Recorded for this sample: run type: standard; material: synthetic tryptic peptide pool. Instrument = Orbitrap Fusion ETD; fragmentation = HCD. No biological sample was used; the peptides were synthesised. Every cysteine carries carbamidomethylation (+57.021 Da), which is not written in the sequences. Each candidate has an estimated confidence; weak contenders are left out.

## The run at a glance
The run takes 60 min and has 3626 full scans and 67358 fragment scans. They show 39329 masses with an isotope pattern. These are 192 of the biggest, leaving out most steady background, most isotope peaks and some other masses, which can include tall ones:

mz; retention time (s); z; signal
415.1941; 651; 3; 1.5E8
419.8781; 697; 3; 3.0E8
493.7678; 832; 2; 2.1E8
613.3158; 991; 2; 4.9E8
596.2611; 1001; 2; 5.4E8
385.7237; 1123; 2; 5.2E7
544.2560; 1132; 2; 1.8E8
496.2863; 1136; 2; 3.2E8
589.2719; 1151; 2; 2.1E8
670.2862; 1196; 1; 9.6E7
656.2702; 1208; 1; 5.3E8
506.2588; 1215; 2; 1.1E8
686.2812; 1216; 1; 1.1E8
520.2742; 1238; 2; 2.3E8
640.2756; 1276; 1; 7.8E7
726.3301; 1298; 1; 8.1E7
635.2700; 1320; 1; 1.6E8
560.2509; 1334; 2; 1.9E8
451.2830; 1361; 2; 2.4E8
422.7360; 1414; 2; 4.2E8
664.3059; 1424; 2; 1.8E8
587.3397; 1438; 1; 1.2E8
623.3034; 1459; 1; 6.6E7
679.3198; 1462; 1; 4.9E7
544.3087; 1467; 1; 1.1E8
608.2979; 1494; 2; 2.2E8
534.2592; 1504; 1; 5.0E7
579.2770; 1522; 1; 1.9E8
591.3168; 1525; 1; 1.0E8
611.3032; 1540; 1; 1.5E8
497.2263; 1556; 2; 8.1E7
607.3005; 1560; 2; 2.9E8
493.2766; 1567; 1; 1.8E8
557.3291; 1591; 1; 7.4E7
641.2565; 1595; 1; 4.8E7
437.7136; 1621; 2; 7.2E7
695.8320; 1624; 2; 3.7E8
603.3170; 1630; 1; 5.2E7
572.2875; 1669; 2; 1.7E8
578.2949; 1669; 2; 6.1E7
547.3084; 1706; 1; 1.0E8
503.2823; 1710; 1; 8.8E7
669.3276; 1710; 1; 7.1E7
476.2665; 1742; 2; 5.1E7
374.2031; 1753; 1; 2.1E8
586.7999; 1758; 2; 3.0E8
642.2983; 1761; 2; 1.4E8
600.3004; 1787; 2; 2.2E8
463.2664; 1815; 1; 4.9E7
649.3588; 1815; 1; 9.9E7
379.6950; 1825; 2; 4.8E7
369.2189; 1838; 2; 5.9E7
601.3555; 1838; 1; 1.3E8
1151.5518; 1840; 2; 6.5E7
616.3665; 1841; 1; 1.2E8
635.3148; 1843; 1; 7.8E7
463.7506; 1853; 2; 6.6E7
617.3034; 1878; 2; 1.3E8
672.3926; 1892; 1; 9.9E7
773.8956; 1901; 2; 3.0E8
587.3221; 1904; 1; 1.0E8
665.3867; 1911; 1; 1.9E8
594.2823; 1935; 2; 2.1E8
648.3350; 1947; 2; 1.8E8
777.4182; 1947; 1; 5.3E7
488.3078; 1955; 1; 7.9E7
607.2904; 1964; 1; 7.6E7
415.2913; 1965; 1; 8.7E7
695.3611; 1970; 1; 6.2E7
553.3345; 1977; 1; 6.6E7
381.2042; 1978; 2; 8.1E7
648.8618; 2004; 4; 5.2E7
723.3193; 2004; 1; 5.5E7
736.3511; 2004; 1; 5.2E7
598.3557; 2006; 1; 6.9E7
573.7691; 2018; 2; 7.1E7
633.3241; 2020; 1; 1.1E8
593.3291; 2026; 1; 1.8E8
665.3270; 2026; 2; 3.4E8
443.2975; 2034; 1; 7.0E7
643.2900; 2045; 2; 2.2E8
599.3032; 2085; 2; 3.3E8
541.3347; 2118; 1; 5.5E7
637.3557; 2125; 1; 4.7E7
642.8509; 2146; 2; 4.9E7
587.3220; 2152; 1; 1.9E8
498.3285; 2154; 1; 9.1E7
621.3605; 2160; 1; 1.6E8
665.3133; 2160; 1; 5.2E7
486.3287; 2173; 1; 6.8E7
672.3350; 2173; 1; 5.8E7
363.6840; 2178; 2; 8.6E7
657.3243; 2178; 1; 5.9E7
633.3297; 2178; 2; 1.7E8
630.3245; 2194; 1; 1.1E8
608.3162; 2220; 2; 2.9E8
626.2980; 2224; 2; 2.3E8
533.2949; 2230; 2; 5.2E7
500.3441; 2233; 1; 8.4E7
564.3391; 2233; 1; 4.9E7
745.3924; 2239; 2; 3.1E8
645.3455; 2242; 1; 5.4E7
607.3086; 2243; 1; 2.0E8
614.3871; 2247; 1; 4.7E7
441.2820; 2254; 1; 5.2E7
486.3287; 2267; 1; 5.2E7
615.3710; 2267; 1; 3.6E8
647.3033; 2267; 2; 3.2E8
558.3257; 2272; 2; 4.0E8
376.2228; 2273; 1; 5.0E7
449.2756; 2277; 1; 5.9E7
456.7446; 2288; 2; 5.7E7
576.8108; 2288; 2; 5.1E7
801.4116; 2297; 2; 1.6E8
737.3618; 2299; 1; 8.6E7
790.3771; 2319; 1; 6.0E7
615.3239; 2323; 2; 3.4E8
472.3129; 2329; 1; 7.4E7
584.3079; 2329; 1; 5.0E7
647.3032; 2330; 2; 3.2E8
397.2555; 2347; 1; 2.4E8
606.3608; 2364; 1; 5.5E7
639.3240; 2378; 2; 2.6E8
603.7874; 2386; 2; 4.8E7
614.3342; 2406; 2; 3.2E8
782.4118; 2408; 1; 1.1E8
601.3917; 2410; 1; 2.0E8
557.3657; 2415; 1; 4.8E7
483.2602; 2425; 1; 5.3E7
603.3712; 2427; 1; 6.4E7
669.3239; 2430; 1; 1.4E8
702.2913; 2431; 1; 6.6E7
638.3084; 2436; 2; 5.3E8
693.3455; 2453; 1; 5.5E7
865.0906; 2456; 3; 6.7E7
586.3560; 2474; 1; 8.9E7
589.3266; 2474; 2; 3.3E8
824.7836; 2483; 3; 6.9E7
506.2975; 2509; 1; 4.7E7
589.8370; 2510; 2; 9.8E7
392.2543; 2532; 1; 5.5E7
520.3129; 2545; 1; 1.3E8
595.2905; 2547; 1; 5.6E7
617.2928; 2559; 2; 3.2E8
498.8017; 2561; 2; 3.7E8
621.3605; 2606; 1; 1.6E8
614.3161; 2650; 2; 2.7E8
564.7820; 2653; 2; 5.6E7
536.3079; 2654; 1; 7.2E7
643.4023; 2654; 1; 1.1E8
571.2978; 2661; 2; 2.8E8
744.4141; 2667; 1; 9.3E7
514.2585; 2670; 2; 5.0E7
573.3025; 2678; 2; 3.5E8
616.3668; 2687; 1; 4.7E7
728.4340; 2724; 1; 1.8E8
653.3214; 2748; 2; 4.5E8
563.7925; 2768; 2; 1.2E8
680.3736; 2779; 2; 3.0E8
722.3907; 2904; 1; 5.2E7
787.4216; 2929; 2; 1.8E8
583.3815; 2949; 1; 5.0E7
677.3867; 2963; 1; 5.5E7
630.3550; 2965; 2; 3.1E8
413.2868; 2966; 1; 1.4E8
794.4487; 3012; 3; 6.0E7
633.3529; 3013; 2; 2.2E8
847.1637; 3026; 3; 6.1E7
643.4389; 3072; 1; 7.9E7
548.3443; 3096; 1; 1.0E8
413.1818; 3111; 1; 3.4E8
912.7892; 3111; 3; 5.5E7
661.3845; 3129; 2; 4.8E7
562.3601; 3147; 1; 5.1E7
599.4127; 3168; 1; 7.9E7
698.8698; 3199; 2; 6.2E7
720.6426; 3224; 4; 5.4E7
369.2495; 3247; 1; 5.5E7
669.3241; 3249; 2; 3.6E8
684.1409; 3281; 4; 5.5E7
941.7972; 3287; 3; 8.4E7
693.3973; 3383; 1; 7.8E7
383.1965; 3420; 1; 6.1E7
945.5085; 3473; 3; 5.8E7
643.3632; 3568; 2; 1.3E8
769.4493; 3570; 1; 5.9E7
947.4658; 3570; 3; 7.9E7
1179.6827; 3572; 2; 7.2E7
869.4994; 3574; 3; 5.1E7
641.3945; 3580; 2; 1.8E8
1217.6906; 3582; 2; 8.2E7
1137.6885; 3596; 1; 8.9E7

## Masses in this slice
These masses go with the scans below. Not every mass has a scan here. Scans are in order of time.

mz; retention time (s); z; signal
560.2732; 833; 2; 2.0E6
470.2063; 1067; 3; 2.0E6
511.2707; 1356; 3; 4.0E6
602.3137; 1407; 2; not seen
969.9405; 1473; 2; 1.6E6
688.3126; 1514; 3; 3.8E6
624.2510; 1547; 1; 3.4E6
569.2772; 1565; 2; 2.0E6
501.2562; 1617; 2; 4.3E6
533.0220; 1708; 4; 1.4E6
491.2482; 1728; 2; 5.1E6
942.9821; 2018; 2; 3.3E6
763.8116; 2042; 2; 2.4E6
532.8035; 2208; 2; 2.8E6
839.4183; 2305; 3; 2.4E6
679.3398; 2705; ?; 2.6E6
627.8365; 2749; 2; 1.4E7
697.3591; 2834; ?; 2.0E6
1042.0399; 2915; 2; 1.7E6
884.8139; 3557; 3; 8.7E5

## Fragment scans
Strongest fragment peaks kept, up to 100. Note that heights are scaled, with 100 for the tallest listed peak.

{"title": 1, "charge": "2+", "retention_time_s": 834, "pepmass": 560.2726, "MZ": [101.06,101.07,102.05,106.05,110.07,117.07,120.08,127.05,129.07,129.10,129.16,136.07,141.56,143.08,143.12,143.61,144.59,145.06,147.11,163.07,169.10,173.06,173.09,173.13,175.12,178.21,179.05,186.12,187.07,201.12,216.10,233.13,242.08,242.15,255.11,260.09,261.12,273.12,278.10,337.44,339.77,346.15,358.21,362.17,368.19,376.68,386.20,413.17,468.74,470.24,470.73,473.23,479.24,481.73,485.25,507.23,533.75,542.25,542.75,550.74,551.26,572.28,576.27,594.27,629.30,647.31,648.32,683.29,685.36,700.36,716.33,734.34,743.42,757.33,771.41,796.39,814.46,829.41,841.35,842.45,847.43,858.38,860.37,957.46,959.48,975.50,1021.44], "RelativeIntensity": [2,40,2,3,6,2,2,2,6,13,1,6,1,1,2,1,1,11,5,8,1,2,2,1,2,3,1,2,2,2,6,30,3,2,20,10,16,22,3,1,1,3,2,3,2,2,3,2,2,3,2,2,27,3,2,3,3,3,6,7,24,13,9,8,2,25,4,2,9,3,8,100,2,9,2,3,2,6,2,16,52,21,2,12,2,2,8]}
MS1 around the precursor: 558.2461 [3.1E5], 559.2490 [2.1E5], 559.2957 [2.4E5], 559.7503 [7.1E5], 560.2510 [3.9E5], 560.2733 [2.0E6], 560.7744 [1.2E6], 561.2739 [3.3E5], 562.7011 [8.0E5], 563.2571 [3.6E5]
Assignment: GSQLSARAADGS
Conf.: 0.99
Peak assignments: 101.07 imm Q, 106.05 y1, 117.07 a2, 127.05 b2-H2O, 143.08 int AA, 145.06 b2, 163.07 y2, 173.06 int DG, 173.13 int LS-CO, 187.07 int AD, 201.12 int LS, 216.10 int SQ, 242.15 int QL, 255.11 b3-H2O, 260.09 y3-H2O, 273.12 b3, 278.10 y3, 358.21 a4, 368.19 b4-H2O, 386.20 b4, 473.23 b5, 479.24 b10++, 551.26 prec-H2O++, 576.27 y6, 629.30 y7-H2O, 647.31 y7, 648.32 y7 13C, 716.33 y8-H2O, 734.34 y8, 743.42 a8, 771.41 b8, 814.46 a9, 829.41 y9-H2O, 842.45 b9, 847.43 y9, 957.46 b10

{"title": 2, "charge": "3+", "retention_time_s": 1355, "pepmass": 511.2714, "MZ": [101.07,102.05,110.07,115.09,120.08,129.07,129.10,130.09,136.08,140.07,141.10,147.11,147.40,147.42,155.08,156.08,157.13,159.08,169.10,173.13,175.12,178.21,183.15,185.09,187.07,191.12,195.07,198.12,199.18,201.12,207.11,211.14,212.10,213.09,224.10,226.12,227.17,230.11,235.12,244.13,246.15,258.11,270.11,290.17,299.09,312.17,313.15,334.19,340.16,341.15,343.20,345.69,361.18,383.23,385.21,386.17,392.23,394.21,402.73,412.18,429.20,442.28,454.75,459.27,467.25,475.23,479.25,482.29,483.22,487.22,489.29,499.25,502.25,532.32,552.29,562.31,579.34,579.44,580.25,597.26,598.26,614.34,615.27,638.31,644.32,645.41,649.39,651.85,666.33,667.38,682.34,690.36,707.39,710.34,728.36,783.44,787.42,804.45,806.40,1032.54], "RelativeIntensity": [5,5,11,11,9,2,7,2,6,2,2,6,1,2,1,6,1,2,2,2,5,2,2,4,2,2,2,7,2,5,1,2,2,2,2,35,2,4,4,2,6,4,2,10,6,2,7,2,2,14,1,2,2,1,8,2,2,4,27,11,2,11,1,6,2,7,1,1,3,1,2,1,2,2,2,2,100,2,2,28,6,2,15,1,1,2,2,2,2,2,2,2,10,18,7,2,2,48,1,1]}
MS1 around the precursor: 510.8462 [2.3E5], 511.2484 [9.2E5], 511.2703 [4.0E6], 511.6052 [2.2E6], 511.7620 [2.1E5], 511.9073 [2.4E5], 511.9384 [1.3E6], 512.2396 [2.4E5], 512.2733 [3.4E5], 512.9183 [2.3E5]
Assignment: QTGAAADIPQPAVRH
Conf.: 0.99
Peak assignments: 101.07 a1, 110.07 imm H, 129.07 int GA, 141.10 int PA-CO, 156.08 y1, 159.08 int TG, 169.10 int PA, 183.15 int IP-CO, 187.07 int AD, 198.12 int PQ-CO, 211.14 int IP, 212.10 b2-H2O, 213.09 b2-NH3, 226.12 int PQ, 230.11 b2, 258.11 int AAD, 270.11 b3-NH3, 290.17 y5++, 312.17 y2, 340.16 b4-H2O, 341.15 b4-NH3, 345.69 y6-NH3++, 394.21 y3-NH3, 402.73 y7++, 412.18 b5-NH3, 429.20 b5, 459.27 y8++, 483.22 b6-NH3, 552.29 y10++, 562.31 y5-NH3, 579.34 y5, 597.26 b7-H2O, 598.26 b7-H2O 13C, 614.34 y12-H2O++, 615.27 b7, 651.85 y13++, 690.36 y6-NH3, 707.39 y6, 710.34 b8-H2O, 728.36 b8, 787.42 y7-NH3, 804.45 y7, 1032.54 y9

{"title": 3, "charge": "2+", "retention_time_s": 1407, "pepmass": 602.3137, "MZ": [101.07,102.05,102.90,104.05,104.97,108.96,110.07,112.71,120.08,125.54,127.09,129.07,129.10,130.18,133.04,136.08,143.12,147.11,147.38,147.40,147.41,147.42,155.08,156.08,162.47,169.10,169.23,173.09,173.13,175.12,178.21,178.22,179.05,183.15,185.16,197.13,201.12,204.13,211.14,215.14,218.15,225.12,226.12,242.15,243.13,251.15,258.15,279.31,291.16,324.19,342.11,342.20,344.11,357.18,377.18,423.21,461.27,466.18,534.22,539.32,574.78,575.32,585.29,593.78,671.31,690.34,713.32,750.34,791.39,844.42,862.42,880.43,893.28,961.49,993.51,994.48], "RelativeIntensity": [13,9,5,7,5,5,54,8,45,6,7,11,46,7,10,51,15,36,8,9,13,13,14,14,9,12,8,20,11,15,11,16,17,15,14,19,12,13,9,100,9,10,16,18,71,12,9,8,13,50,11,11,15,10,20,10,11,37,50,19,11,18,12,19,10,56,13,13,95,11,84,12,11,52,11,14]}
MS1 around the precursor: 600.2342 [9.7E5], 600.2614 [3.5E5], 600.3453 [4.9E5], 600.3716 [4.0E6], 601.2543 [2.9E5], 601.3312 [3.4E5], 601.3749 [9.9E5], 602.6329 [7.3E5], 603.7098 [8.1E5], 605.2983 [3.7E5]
Assignment: EIVATDGGGLSGK
Conf.: 0.99
Peak assignments: 102.05 a1, 129.10 y1-H2O, 147.11 y1, 155.08 int AT-H2O, 173.09 int AT, 173.13 int LS-CO, 201.12 int LS, 204.13 y2, 215.14 a2, 225.12 b2-H2O, 243.13 b2, 258.15 int GLS, 291.16 y3, 324.19 b3-H2O, 342.20 b3, 423.21 y10-NH3++, 461.27 y5, 575.32 y7, 690.34 y8, 791.39 y9, 844.42 y10-H2O, 862.42 y10, 961.49 y11

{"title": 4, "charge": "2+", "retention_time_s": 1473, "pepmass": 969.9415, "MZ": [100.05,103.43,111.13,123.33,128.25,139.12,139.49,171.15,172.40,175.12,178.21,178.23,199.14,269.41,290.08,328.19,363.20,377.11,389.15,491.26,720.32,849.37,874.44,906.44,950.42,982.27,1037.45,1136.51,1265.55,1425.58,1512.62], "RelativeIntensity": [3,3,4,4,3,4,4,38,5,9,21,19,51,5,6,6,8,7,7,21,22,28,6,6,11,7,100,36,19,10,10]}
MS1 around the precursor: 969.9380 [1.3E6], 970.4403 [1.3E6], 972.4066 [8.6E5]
Assignment: VVLDSCEVSTENDQSTR
Conf.: 0.99
Peak assignments: 171.15 a2, 175.12 y1, 199.14 b2, 290.08 int CE, 328.19 int VLD, 363.20 y3, 377.11 int SCE, 389.15 int CEV, 491.26 y4, 720.32 y6, 849.37 y7, 950.42 y8, 1037.45 y9, 1136.51 y10, 1265.55 y11, 1425.58 y12, 1512.62 y13

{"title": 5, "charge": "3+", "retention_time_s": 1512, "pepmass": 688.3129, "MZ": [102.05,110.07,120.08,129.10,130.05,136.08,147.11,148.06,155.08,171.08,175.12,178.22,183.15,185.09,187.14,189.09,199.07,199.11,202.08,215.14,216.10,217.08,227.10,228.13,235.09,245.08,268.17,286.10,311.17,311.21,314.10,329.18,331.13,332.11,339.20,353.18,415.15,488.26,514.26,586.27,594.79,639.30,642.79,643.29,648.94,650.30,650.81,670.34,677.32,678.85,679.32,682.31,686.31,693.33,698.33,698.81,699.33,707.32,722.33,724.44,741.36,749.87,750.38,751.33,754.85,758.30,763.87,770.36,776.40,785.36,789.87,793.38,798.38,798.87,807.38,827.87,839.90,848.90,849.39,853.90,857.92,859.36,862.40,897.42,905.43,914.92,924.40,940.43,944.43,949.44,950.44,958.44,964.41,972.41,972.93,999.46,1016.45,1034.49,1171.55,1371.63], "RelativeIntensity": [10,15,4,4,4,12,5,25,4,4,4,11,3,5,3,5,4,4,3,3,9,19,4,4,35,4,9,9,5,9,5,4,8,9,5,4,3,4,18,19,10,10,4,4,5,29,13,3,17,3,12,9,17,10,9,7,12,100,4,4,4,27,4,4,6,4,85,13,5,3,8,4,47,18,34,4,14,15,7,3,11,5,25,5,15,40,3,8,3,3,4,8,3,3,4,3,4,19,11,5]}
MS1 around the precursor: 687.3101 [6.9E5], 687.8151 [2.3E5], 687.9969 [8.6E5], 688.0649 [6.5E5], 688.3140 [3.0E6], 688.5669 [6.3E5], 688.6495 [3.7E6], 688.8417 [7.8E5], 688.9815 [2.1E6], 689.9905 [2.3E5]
Assignment: ERLDYVEEHQNLSTNSE
Conf.: 0.98
Peak assignments: 102.05 a1, 110.07 imm H, 130.05 y1-H2O, 136.08 imm Y, 148.06 y1, 171.08 int ST-H2O, 189.09 int ST, 202.08 int NS, 216.10 int TN, 217.08 y2-H2O, 228.13 int NL, 235.09 y2, 331.13 y3-H2O, 332.11 y3-NH3, 514.26 b4, 586.27 b9++, 650.30 y6, 677.32 b5, 682.31 prec-H2O+++, 698.33 b11-H2O++, 698.81 b11-NH3++, 707.32 b11++, 754.85 b12-H2O++, 763.87 b12++, 776.40 b6, 798.38 b13-H2O++, 798.87 b13-NH3++, 807.38 b13++, 848.90 b14-H2O++, 849.39 b14-NH3++, 857.92 b14++, 905.43 b7, 914.92 b15++, 949.44 b16-H2O++, 958.44 b16++, 1016.45 b8-H2O, 1034.49 b8, 1171.55 b9

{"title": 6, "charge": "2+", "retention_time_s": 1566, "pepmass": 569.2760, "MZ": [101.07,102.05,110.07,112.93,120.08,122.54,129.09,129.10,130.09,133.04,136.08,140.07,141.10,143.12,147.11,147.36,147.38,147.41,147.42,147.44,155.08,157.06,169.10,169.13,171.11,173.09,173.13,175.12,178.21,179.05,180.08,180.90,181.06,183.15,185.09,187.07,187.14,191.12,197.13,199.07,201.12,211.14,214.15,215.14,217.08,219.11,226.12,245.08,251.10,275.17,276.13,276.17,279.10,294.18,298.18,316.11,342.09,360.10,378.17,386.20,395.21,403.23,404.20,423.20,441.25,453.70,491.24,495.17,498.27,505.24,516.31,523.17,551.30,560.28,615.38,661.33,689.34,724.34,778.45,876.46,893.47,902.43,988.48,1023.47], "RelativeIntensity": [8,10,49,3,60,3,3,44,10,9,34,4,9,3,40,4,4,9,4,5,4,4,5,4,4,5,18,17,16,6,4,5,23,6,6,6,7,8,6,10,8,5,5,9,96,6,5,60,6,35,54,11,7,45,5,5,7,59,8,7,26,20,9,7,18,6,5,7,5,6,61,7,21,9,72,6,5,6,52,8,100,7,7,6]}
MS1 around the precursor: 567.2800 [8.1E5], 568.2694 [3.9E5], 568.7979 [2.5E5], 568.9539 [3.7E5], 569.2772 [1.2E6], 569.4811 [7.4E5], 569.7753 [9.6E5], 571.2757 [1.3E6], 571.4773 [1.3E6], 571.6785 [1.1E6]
Assignment: DEDYVLQGAK
Conf.: 0.99
Peak assignments: 101.07 imm Q, 102.05 imm E, 129.10 y1-H2O, 130.09 y1-NH3, 136.08 imm Y, 147.11 y1, 201.12 y2-NH3, 217.08 a2, 245.08 b2, 251.10 int DY-CO, 275.17 y3, 279.10 int DY, 342.09 b3-H2O, 360.10 b3, 378.17 int DYV, 386.20 y4-NH3, 403.23 y4, 495.17 a4, 516.31 y5, 523.17 b4, 615.38 y6, 778.45 y7, 893.47 y8

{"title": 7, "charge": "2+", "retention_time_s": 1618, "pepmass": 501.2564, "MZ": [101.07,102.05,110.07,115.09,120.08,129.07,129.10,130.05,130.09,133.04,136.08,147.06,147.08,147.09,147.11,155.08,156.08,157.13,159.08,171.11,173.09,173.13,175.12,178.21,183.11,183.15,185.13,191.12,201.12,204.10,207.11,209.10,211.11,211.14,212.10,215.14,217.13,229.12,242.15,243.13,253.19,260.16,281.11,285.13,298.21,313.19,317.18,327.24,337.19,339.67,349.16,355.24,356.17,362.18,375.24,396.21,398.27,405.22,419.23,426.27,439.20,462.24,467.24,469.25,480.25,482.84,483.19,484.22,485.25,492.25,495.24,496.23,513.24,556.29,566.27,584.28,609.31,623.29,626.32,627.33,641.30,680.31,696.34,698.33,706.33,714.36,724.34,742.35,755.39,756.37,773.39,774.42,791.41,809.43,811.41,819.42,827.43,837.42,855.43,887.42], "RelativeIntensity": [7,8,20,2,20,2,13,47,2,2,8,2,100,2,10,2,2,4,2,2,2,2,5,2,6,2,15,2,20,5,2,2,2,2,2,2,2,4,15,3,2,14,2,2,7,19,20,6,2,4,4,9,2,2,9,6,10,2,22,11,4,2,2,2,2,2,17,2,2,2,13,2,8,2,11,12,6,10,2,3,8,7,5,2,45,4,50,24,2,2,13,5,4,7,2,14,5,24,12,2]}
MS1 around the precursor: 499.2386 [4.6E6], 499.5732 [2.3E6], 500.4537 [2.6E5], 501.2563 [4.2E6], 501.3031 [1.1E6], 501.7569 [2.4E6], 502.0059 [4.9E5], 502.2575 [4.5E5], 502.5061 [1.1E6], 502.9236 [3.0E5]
Assignment: EVFHAGTLQ
Conf.: 0.99
Peak assignments: 101.07 imm Q, 102.05 a1, 110.07 imm H, 120.08 imm F, 129.07 y1-H2O, 130.05 y1-NH3, 147.08 y1, 159.08 int GT, 201.12 a2, 209.10 int HA, 211.11 b2-H2O, 215.14 int TL, 229.12 b2, 242.15 y2-H2O, 243.13 y2-NH3, 260.16 y2, 285.13 int FH, 356.17 int FHA, 485.25 a4, 492.25 prec-H2O++, 495.24 b4-H2O, 513.24 b4, 556.29 a5, 566.27 b5-H2O, 584.28 b5, 623.29 b6-H2O, 641.30 b6, 714.36 a7, 724.34 b7-H2O, 742.35 b7, 755.39 y7-H2O, 756.37 y7-NH3, 773.39 y7, 827.43 a8, 837.42 b8-H2O, 855.43 b8

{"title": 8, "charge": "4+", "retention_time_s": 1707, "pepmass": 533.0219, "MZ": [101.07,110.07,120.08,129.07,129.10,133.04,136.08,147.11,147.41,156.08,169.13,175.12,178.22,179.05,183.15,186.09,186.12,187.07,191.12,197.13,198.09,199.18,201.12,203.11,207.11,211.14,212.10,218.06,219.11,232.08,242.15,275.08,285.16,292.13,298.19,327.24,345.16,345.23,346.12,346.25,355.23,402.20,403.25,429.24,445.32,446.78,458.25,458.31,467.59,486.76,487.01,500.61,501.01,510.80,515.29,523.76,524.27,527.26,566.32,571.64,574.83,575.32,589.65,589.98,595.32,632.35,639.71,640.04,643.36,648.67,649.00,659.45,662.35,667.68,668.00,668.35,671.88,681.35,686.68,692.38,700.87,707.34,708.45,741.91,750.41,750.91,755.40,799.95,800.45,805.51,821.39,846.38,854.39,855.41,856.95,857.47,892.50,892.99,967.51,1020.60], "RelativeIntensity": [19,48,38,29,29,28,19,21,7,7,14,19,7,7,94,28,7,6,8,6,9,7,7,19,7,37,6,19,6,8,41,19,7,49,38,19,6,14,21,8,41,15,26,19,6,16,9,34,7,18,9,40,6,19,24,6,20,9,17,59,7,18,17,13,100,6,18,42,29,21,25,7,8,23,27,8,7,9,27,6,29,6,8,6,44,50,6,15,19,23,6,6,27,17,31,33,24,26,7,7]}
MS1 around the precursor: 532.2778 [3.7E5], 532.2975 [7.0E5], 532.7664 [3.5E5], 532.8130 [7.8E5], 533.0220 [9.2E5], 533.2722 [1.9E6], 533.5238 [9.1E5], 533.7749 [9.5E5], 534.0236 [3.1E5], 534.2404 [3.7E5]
Assignment: AGGCANVVDHQGASPLHLAVR
Conf.: 0.99
Peak assignments: 101.07 a2, 110.07 imm H, 129.07 b2, 133.04 imm C(cam), 175.12 y1, 183.15 int PL-CO, 186.09 b3, 211.14 int PL, 218.06 int GC, 232.08 int CA, 275.08 int GGC, 285.16 int ANV, 298.19 y5++, 345.23 y3, 346.12 b4, 403.25 y7++, 429.24 y12+++, 446.78 y8++, 458.31 y4, 467.59 y13+++, 486.76 y18++++, 487.01 y18++++ 13C, 500.61 y14+++, 501.01 y19++++, 510.80 y10++, 566.32 y11-NH3++, 571.64 y16+++, 574.83 y11++, 595.32 y17+++, 643.36 y12++, 648.67 y18+++, 649.00 y18+++ 13C, 667.68 y19+++, 668.00 y19+++ 13C, 668.35 y19+++ 13C2, 686.68 y20+++, 692.38 y13-NH3++, 700.87 y13++, 708.45 y6, 741.91 y14-NH3++, 750.41 y14++, 750.91 y14++ 13C, 799.95 y15++, 800.45 y15++ 13C, 805.51 y7, 856.95 y16++, 857.47 y16++ 13C, 892.50 y17++, 892.99 y17++ 13C, 1020.60 y10

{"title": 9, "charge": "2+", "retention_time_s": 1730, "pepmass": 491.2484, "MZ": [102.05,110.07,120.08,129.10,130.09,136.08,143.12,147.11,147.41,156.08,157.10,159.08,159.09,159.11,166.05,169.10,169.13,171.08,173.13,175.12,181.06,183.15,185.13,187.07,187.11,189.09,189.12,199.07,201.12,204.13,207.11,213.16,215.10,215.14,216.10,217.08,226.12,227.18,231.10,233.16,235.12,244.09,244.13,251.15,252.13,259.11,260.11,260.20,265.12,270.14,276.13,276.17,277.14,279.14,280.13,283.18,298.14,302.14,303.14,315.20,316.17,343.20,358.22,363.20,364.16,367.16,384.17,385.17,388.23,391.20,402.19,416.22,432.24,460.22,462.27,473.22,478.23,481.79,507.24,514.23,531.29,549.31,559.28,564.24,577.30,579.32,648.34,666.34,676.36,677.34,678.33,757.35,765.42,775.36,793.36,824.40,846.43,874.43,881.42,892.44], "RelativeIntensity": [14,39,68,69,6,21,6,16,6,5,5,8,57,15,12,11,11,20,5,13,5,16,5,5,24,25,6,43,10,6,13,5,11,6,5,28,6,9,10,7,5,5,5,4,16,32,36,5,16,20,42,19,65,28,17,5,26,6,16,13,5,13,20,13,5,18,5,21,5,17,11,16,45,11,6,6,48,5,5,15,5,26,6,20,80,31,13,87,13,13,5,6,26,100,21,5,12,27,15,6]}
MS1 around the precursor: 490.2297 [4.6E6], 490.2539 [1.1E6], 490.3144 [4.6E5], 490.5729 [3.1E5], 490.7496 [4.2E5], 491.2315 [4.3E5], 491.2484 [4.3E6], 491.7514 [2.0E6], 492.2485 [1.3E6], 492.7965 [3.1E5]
Assignment: ESVSFKDVA
Conf.: 0.99
Peak assignments: 102.05 a1, 120.08 imm F, 189.09 a2, 189.12 y2, 199.07 b2-H2O, 217.08 b2, 298.14 b3-H2O, 343.20 int KDV, 363.20 int SFK, 385.17 b4-H2O, 391.20 int FKD, 432.24 y4, 462.27 int VSFK, 478.23 int SFKD, 579.32 y5, 648.34 y6-H2O, 666.34 y6, 765.42 y7, 775.36 b7-H2O, 793.36 b7, 874.43 b8-H2O, 892.44 b8

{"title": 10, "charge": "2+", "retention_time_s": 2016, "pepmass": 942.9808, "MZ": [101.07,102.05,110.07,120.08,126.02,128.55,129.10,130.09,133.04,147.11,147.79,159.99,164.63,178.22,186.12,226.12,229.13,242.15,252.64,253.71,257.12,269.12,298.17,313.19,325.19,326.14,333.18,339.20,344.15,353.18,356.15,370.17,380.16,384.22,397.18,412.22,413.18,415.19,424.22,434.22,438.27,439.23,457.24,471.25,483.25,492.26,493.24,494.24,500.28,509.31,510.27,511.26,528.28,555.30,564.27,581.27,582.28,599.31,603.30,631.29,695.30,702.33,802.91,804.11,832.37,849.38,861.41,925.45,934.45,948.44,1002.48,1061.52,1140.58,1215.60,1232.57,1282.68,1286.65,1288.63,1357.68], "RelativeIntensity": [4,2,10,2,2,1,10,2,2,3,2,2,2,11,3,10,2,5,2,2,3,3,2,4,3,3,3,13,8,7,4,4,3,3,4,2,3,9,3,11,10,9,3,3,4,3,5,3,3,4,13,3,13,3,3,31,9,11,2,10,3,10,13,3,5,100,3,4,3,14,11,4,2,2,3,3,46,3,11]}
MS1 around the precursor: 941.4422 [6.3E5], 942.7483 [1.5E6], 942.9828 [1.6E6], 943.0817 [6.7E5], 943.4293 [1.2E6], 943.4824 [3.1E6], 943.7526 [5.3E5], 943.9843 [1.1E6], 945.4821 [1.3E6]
Assignment: ASQGALAPQLVPGNPAGHAE
Conf.: 0.99
Peak assignments: 101.07 imm Q, 102.05 imm E, 110.07 imm H, 226.12 int PQ, 242.15 int QL, 257.12 int QGA, 269.12 b3-H2O, 313.19 int GALA, 326.14 b4-H2O, 339.20 int PQL, 344.15 b4, 356.15 y3, 397.18 b5-H2O, 413.18 y4, 415.19 b5, 438.27 int PQLV, 494.24 int PGNPAG, 500.28 a6, 510.27 b6-H2O, 511.26 b6-NH3, 528.28 b6, 581.27 y6, 582.28 b7-NH3, 599.31 b7, 695.30 y7, 849.38 y9, 934.45 prec-NH3++, 948.44 y10, 1061.52 y11, 1286.65 y13, 1357.68 y14

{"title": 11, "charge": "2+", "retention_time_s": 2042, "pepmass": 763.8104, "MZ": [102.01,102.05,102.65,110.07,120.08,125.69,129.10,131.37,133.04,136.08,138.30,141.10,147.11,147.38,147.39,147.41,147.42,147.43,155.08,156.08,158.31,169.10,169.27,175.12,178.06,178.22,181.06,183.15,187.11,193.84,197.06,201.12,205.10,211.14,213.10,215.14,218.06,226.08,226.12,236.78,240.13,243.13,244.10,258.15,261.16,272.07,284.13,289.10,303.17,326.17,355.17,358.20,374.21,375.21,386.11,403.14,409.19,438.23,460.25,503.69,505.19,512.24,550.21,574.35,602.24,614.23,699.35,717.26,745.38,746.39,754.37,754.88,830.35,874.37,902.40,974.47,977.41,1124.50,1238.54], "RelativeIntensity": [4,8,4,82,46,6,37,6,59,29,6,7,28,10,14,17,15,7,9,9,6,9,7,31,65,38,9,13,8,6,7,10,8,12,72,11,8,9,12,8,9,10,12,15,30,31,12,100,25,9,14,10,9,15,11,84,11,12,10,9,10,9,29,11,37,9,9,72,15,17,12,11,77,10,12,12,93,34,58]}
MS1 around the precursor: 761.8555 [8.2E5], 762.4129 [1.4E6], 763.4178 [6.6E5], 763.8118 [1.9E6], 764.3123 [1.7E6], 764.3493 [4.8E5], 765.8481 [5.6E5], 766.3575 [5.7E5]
Assignment: CQNFFIDSCAAHG
Conf.: 0.99
Peak assignments: 110.07 imm H, 120.08 imm F, 133.04 a1, 213.10 y2, 261.16 int FI, 272.07 b2-NH3, 284.13 y3, 289.10 b2, 355.17 y4, 386.11 b3-NH3, 403.14 b3, 409.19 int NFF, 550.21 b4, 602.24 y6, 717.26 y7, 830.35 y8, 977.41 y9, 1124.50 y10, 1238.54 y11

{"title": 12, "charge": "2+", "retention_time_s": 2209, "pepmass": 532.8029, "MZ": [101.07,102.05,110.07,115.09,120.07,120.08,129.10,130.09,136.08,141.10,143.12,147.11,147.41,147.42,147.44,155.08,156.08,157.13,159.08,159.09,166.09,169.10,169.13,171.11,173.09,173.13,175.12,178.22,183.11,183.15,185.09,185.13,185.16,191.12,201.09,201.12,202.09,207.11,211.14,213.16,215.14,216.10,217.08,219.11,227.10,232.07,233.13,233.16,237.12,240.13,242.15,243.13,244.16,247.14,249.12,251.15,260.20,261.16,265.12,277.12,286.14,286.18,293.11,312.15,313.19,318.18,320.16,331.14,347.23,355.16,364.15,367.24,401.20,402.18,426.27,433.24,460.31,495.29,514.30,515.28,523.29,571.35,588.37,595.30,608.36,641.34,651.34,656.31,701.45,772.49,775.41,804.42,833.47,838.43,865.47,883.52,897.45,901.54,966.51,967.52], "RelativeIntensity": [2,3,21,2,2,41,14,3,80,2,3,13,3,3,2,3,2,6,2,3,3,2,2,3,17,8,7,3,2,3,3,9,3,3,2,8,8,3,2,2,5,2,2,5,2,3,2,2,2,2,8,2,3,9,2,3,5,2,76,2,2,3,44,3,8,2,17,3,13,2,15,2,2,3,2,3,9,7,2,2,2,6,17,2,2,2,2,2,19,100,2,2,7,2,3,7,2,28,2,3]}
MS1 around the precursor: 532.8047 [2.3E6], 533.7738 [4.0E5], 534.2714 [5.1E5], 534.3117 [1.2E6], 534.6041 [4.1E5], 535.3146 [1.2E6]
Assignment: YEAIQLSLK
Conf.: 0.99
Peak assignments: 101.07 imm Q, 102.05 imm E, 129.10 y1-H2O, 130.09 y1-NH3, 136.08 imm Y, 147.11 y1, 157.13 int AI-CO, 173.09 int EA-CO, 173.13 int LS-CO, 183.11 int LS-H2O, 185.13 int AI, 201.09 int EA, 201.12 int LS, 242.15 int IQ, 260.20 y2, 265.12 a2, 286.18 y5-NH3++, 293.11 b2, 313.19 int AIQ, 347.23 y3, 364.15 b3, 426.27 int AIQL, 460.31 y4, 571.35 y5-NH3, 588.37 y5, 701.45 y6, 772.49 y7, 883.52 y8-H2O, 901.54 y8

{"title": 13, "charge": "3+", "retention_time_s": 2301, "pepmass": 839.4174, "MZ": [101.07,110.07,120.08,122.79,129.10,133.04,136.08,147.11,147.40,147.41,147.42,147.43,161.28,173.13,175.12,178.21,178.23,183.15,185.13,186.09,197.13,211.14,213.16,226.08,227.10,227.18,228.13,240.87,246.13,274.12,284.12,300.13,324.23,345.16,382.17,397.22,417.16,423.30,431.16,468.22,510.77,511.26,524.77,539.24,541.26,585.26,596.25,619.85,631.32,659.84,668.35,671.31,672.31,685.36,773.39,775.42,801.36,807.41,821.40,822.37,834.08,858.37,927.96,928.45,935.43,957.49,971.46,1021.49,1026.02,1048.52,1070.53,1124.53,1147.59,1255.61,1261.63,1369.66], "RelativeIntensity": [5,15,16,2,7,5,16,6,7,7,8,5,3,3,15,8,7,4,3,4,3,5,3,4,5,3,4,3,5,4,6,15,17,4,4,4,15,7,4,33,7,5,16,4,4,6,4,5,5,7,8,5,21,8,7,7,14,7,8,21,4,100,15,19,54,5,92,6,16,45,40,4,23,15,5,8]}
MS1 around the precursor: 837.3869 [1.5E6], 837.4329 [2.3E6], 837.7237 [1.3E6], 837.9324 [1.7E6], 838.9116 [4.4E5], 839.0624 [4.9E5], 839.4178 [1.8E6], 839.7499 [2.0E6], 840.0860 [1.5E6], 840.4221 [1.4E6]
Assignment: AGHCGIPELIVNGQVIGENYGYR
Conf.: 0.99
Peak assignments: 101.07 a2, 110.07 imm H, 133.04 imm C(cam), 136.08 imm Y, 175.12 y1, 183.15 int IP-CO, 186.09 int GQ, 211.14 int IP, 213.16 int IV, 227.10 int PE, 227.18 int LI, 228.13 int QV, 300.13 int NGQ, 468.22 b9++, 524.77 b10++, 596.25 b6, 631.32 b12++, 659.84 b13++, 672.31 y5, 773.39 b15++, 801.36 y6, 822.37 b8, 858.37 y7, 935.43 b9, 971.46 y8, 1048.52 b10, 1070.53 y9, 1147.59 b11, 1255.61 y11, 1261.63 b12, 1369.66 y12

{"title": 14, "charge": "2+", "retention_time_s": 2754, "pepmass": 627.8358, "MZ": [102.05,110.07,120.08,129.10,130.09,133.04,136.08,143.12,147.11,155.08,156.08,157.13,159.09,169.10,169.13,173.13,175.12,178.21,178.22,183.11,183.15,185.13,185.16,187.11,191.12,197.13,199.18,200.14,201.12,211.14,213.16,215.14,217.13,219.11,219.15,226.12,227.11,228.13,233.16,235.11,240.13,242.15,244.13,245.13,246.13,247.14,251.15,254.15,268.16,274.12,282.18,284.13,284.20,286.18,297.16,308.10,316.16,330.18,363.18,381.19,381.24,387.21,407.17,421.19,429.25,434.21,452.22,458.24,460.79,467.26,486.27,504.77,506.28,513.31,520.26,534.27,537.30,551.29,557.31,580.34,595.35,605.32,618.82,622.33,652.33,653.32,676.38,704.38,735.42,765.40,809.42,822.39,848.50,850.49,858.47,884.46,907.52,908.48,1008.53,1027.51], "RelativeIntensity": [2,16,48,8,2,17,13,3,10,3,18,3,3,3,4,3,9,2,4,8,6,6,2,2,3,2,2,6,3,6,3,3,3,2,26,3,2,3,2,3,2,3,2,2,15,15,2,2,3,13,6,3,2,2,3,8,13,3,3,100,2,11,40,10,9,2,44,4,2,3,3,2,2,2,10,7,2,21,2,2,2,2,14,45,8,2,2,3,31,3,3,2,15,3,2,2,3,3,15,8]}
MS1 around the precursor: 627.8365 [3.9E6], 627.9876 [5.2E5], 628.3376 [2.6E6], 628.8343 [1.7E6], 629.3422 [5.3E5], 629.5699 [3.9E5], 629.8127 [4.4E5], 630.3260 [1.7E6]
Assignment: VFCLLAVAPGAH
Conf.: 0.99
Peak assignments: 110.07 imm H, 120.08 imm F, 133.04 imm C(cam), 155.08 int PG, 156.08 y1, 157.13 int LA-CO, 169.10 int AP, 185.13 int LA, 219.15 a2, 226.12 int APG, 227.11 y2, 242.15 int AVA, 246.13 int CL-CO, 247.14 b2, 268.16 int VAP, 274.12 int CL, 284.13 y3, 284.20 int LAV, 297.16 int APGA, 308.10 int FC, 363.18 y4-H2O, 381.19 y4, 387.21 int CLL, 407.17 b3, 421.19 int FCL, 452.22 y5, 458.24 int CLLA, 504.77 y10++, 520.26 b4, 534.27 int FCLL, 551.29 y6, 622.33 y7, 676.38 a6, 704.38 b6, 735.42 y8, 848.50 y9, 1008.53 y10

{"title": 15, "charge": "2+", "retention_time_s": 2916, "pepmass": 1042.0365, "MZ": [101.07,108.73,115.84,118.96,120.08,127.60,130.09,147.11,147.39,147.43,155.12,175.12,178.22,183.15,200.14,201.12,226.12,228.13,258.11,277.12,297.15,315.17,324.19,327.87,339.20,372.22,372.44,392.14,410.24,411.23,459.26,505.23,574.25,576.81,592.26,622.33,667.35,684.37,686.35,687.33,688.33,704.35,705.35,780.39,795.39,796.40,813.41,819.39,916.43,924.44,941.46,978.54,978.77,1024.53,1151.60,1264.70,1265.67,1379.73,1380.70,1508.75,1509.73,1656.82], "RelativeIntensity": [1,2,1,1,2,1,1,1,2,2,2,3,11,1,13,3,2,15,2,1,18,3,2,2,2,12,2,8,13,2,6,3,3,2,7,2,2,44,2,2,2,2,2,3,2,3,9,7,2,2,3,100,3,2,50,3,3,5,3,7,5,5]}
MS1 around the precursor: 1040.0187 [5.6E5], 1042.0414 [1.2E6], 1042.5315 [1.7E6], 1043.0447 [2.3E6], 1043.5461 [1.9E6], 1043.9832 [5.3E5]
Assignment: NISLFEDLPLQEPQSPQK
Conf.: 0.99
Peak assignments: 101.07 imm Q, 120.08 imm F, 130.09 y1-NH3, 147.11 y1, 200.14 a2, 201.12 int IS, 226.12 int PQ, 228.13 b2, 258.11 int QE, 277.12 int FE, 297.15 b3-H2O, 315.17 b3, 339.20 int PLQ, 372.22 y3, 392.14 int FED, 410.24 b4-H2O, 411.23 b4-NH3, 459.26 y4, 505.23 int LFED, 667.35 y6-NH3, 684.37 y6, 686.35 b6-H2O, 687.33 b6-NH3, 688.33 b6-NH3 13C, 704.35 b6, 795.39 y7-H2O, 796.40 y7-NH3, 813.41 y7, 819.39 b7, 924.44 y8-NH3, 941.46 y8, 1151.60 y10, 1264.70 y11, 1379.73 y12, 1508.75 y13, 1509.73 y13 13C

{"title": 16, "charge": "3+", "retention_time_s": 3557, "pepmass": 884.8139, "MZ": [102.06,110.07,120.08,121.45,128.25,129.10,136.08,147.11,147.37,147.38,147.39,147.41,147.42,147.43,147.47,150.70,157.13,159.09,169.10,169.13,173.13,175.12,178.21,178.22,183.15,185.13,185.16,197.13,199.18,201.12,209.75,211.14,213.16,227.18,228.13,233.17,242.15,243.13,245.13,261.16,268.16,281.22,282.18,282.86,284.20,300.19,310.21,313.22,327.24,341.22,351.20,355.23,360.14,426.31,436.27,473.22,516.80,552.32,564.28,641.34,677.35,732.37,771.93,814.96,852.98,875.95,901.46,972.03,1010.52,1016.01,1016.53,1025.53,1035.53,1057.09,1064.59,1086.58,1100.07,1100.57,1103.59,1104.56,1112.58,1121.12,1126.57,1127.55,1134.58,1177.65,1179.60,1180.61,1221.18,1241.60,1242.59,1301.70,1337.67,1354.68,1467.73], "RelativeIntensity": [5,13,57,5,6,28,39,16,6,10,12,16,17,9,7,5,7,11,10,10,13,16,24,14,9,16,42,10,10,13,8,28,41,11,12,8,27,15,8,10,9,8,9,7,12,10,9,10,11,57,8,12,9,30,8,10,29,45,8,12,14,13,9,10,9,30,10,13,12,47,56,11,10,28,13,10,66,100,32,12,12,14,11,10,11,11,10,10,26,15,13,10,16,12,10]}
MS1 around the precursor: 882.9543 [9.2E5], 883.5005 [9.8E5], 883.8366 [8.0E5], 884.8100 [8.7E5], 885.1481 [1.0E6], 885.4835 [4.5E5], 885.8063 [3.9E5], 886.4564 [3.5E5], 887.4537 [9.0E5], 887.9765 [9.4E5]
Assignment: LAGIPAPVYFGVLIDTSCLKWGFK
Conf.: 0.90
Peak assignments: 120.08 imm F, 129.10 y1-H2O, 136.08 imm Y, 147.11 y1, 157.13 a2, 159.09 imm W, 185.13 b2, 242.15 b3, 327.24 a4, 351.20 y3, 355.23 b4, 1025.53 y8, 1126.57 y9, 1241.60 y10, 1242.59 y10 13C, 1337.67 y11-NH3, 1354.68 y11

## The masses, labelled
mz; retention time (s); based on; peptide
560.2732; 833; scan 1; GSQLSARAADGS
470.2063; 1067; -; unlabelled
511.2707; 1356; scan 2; QTGAAADIPQPAVRH
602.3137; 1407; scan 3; EIVATDGGGLSGK
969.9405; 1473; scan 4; VVLDSCEVSTENDQSTR
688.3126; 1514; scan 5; ERLDYVEEHQNLSTNSE
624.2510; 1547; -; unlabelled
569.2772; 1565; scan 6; DEDYVLQGAK
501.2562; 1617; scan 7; EVFHAGTLQ
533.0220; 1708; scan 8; AGGCANVVDHQGASPLHLAVR
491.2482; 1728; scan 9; ESVSFKDVA
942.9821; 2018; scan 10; ASQGALAPQLVPGNPAGHAE
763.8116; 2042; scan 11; CQNFFIDSCAAHG
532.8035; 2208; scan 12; YEAIQLSLK
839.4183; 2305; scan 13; AGHCGIPELIVNGQVIGENYGYR
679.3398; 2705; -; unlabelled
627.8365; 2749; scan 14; VFCLLAVAPGAH
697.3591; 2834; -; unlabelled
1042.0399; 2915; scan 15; NISLFEDLPLQEPQSPQK
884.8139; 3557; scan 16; LAGIPAPVYFGVLIDTSCLKWGFK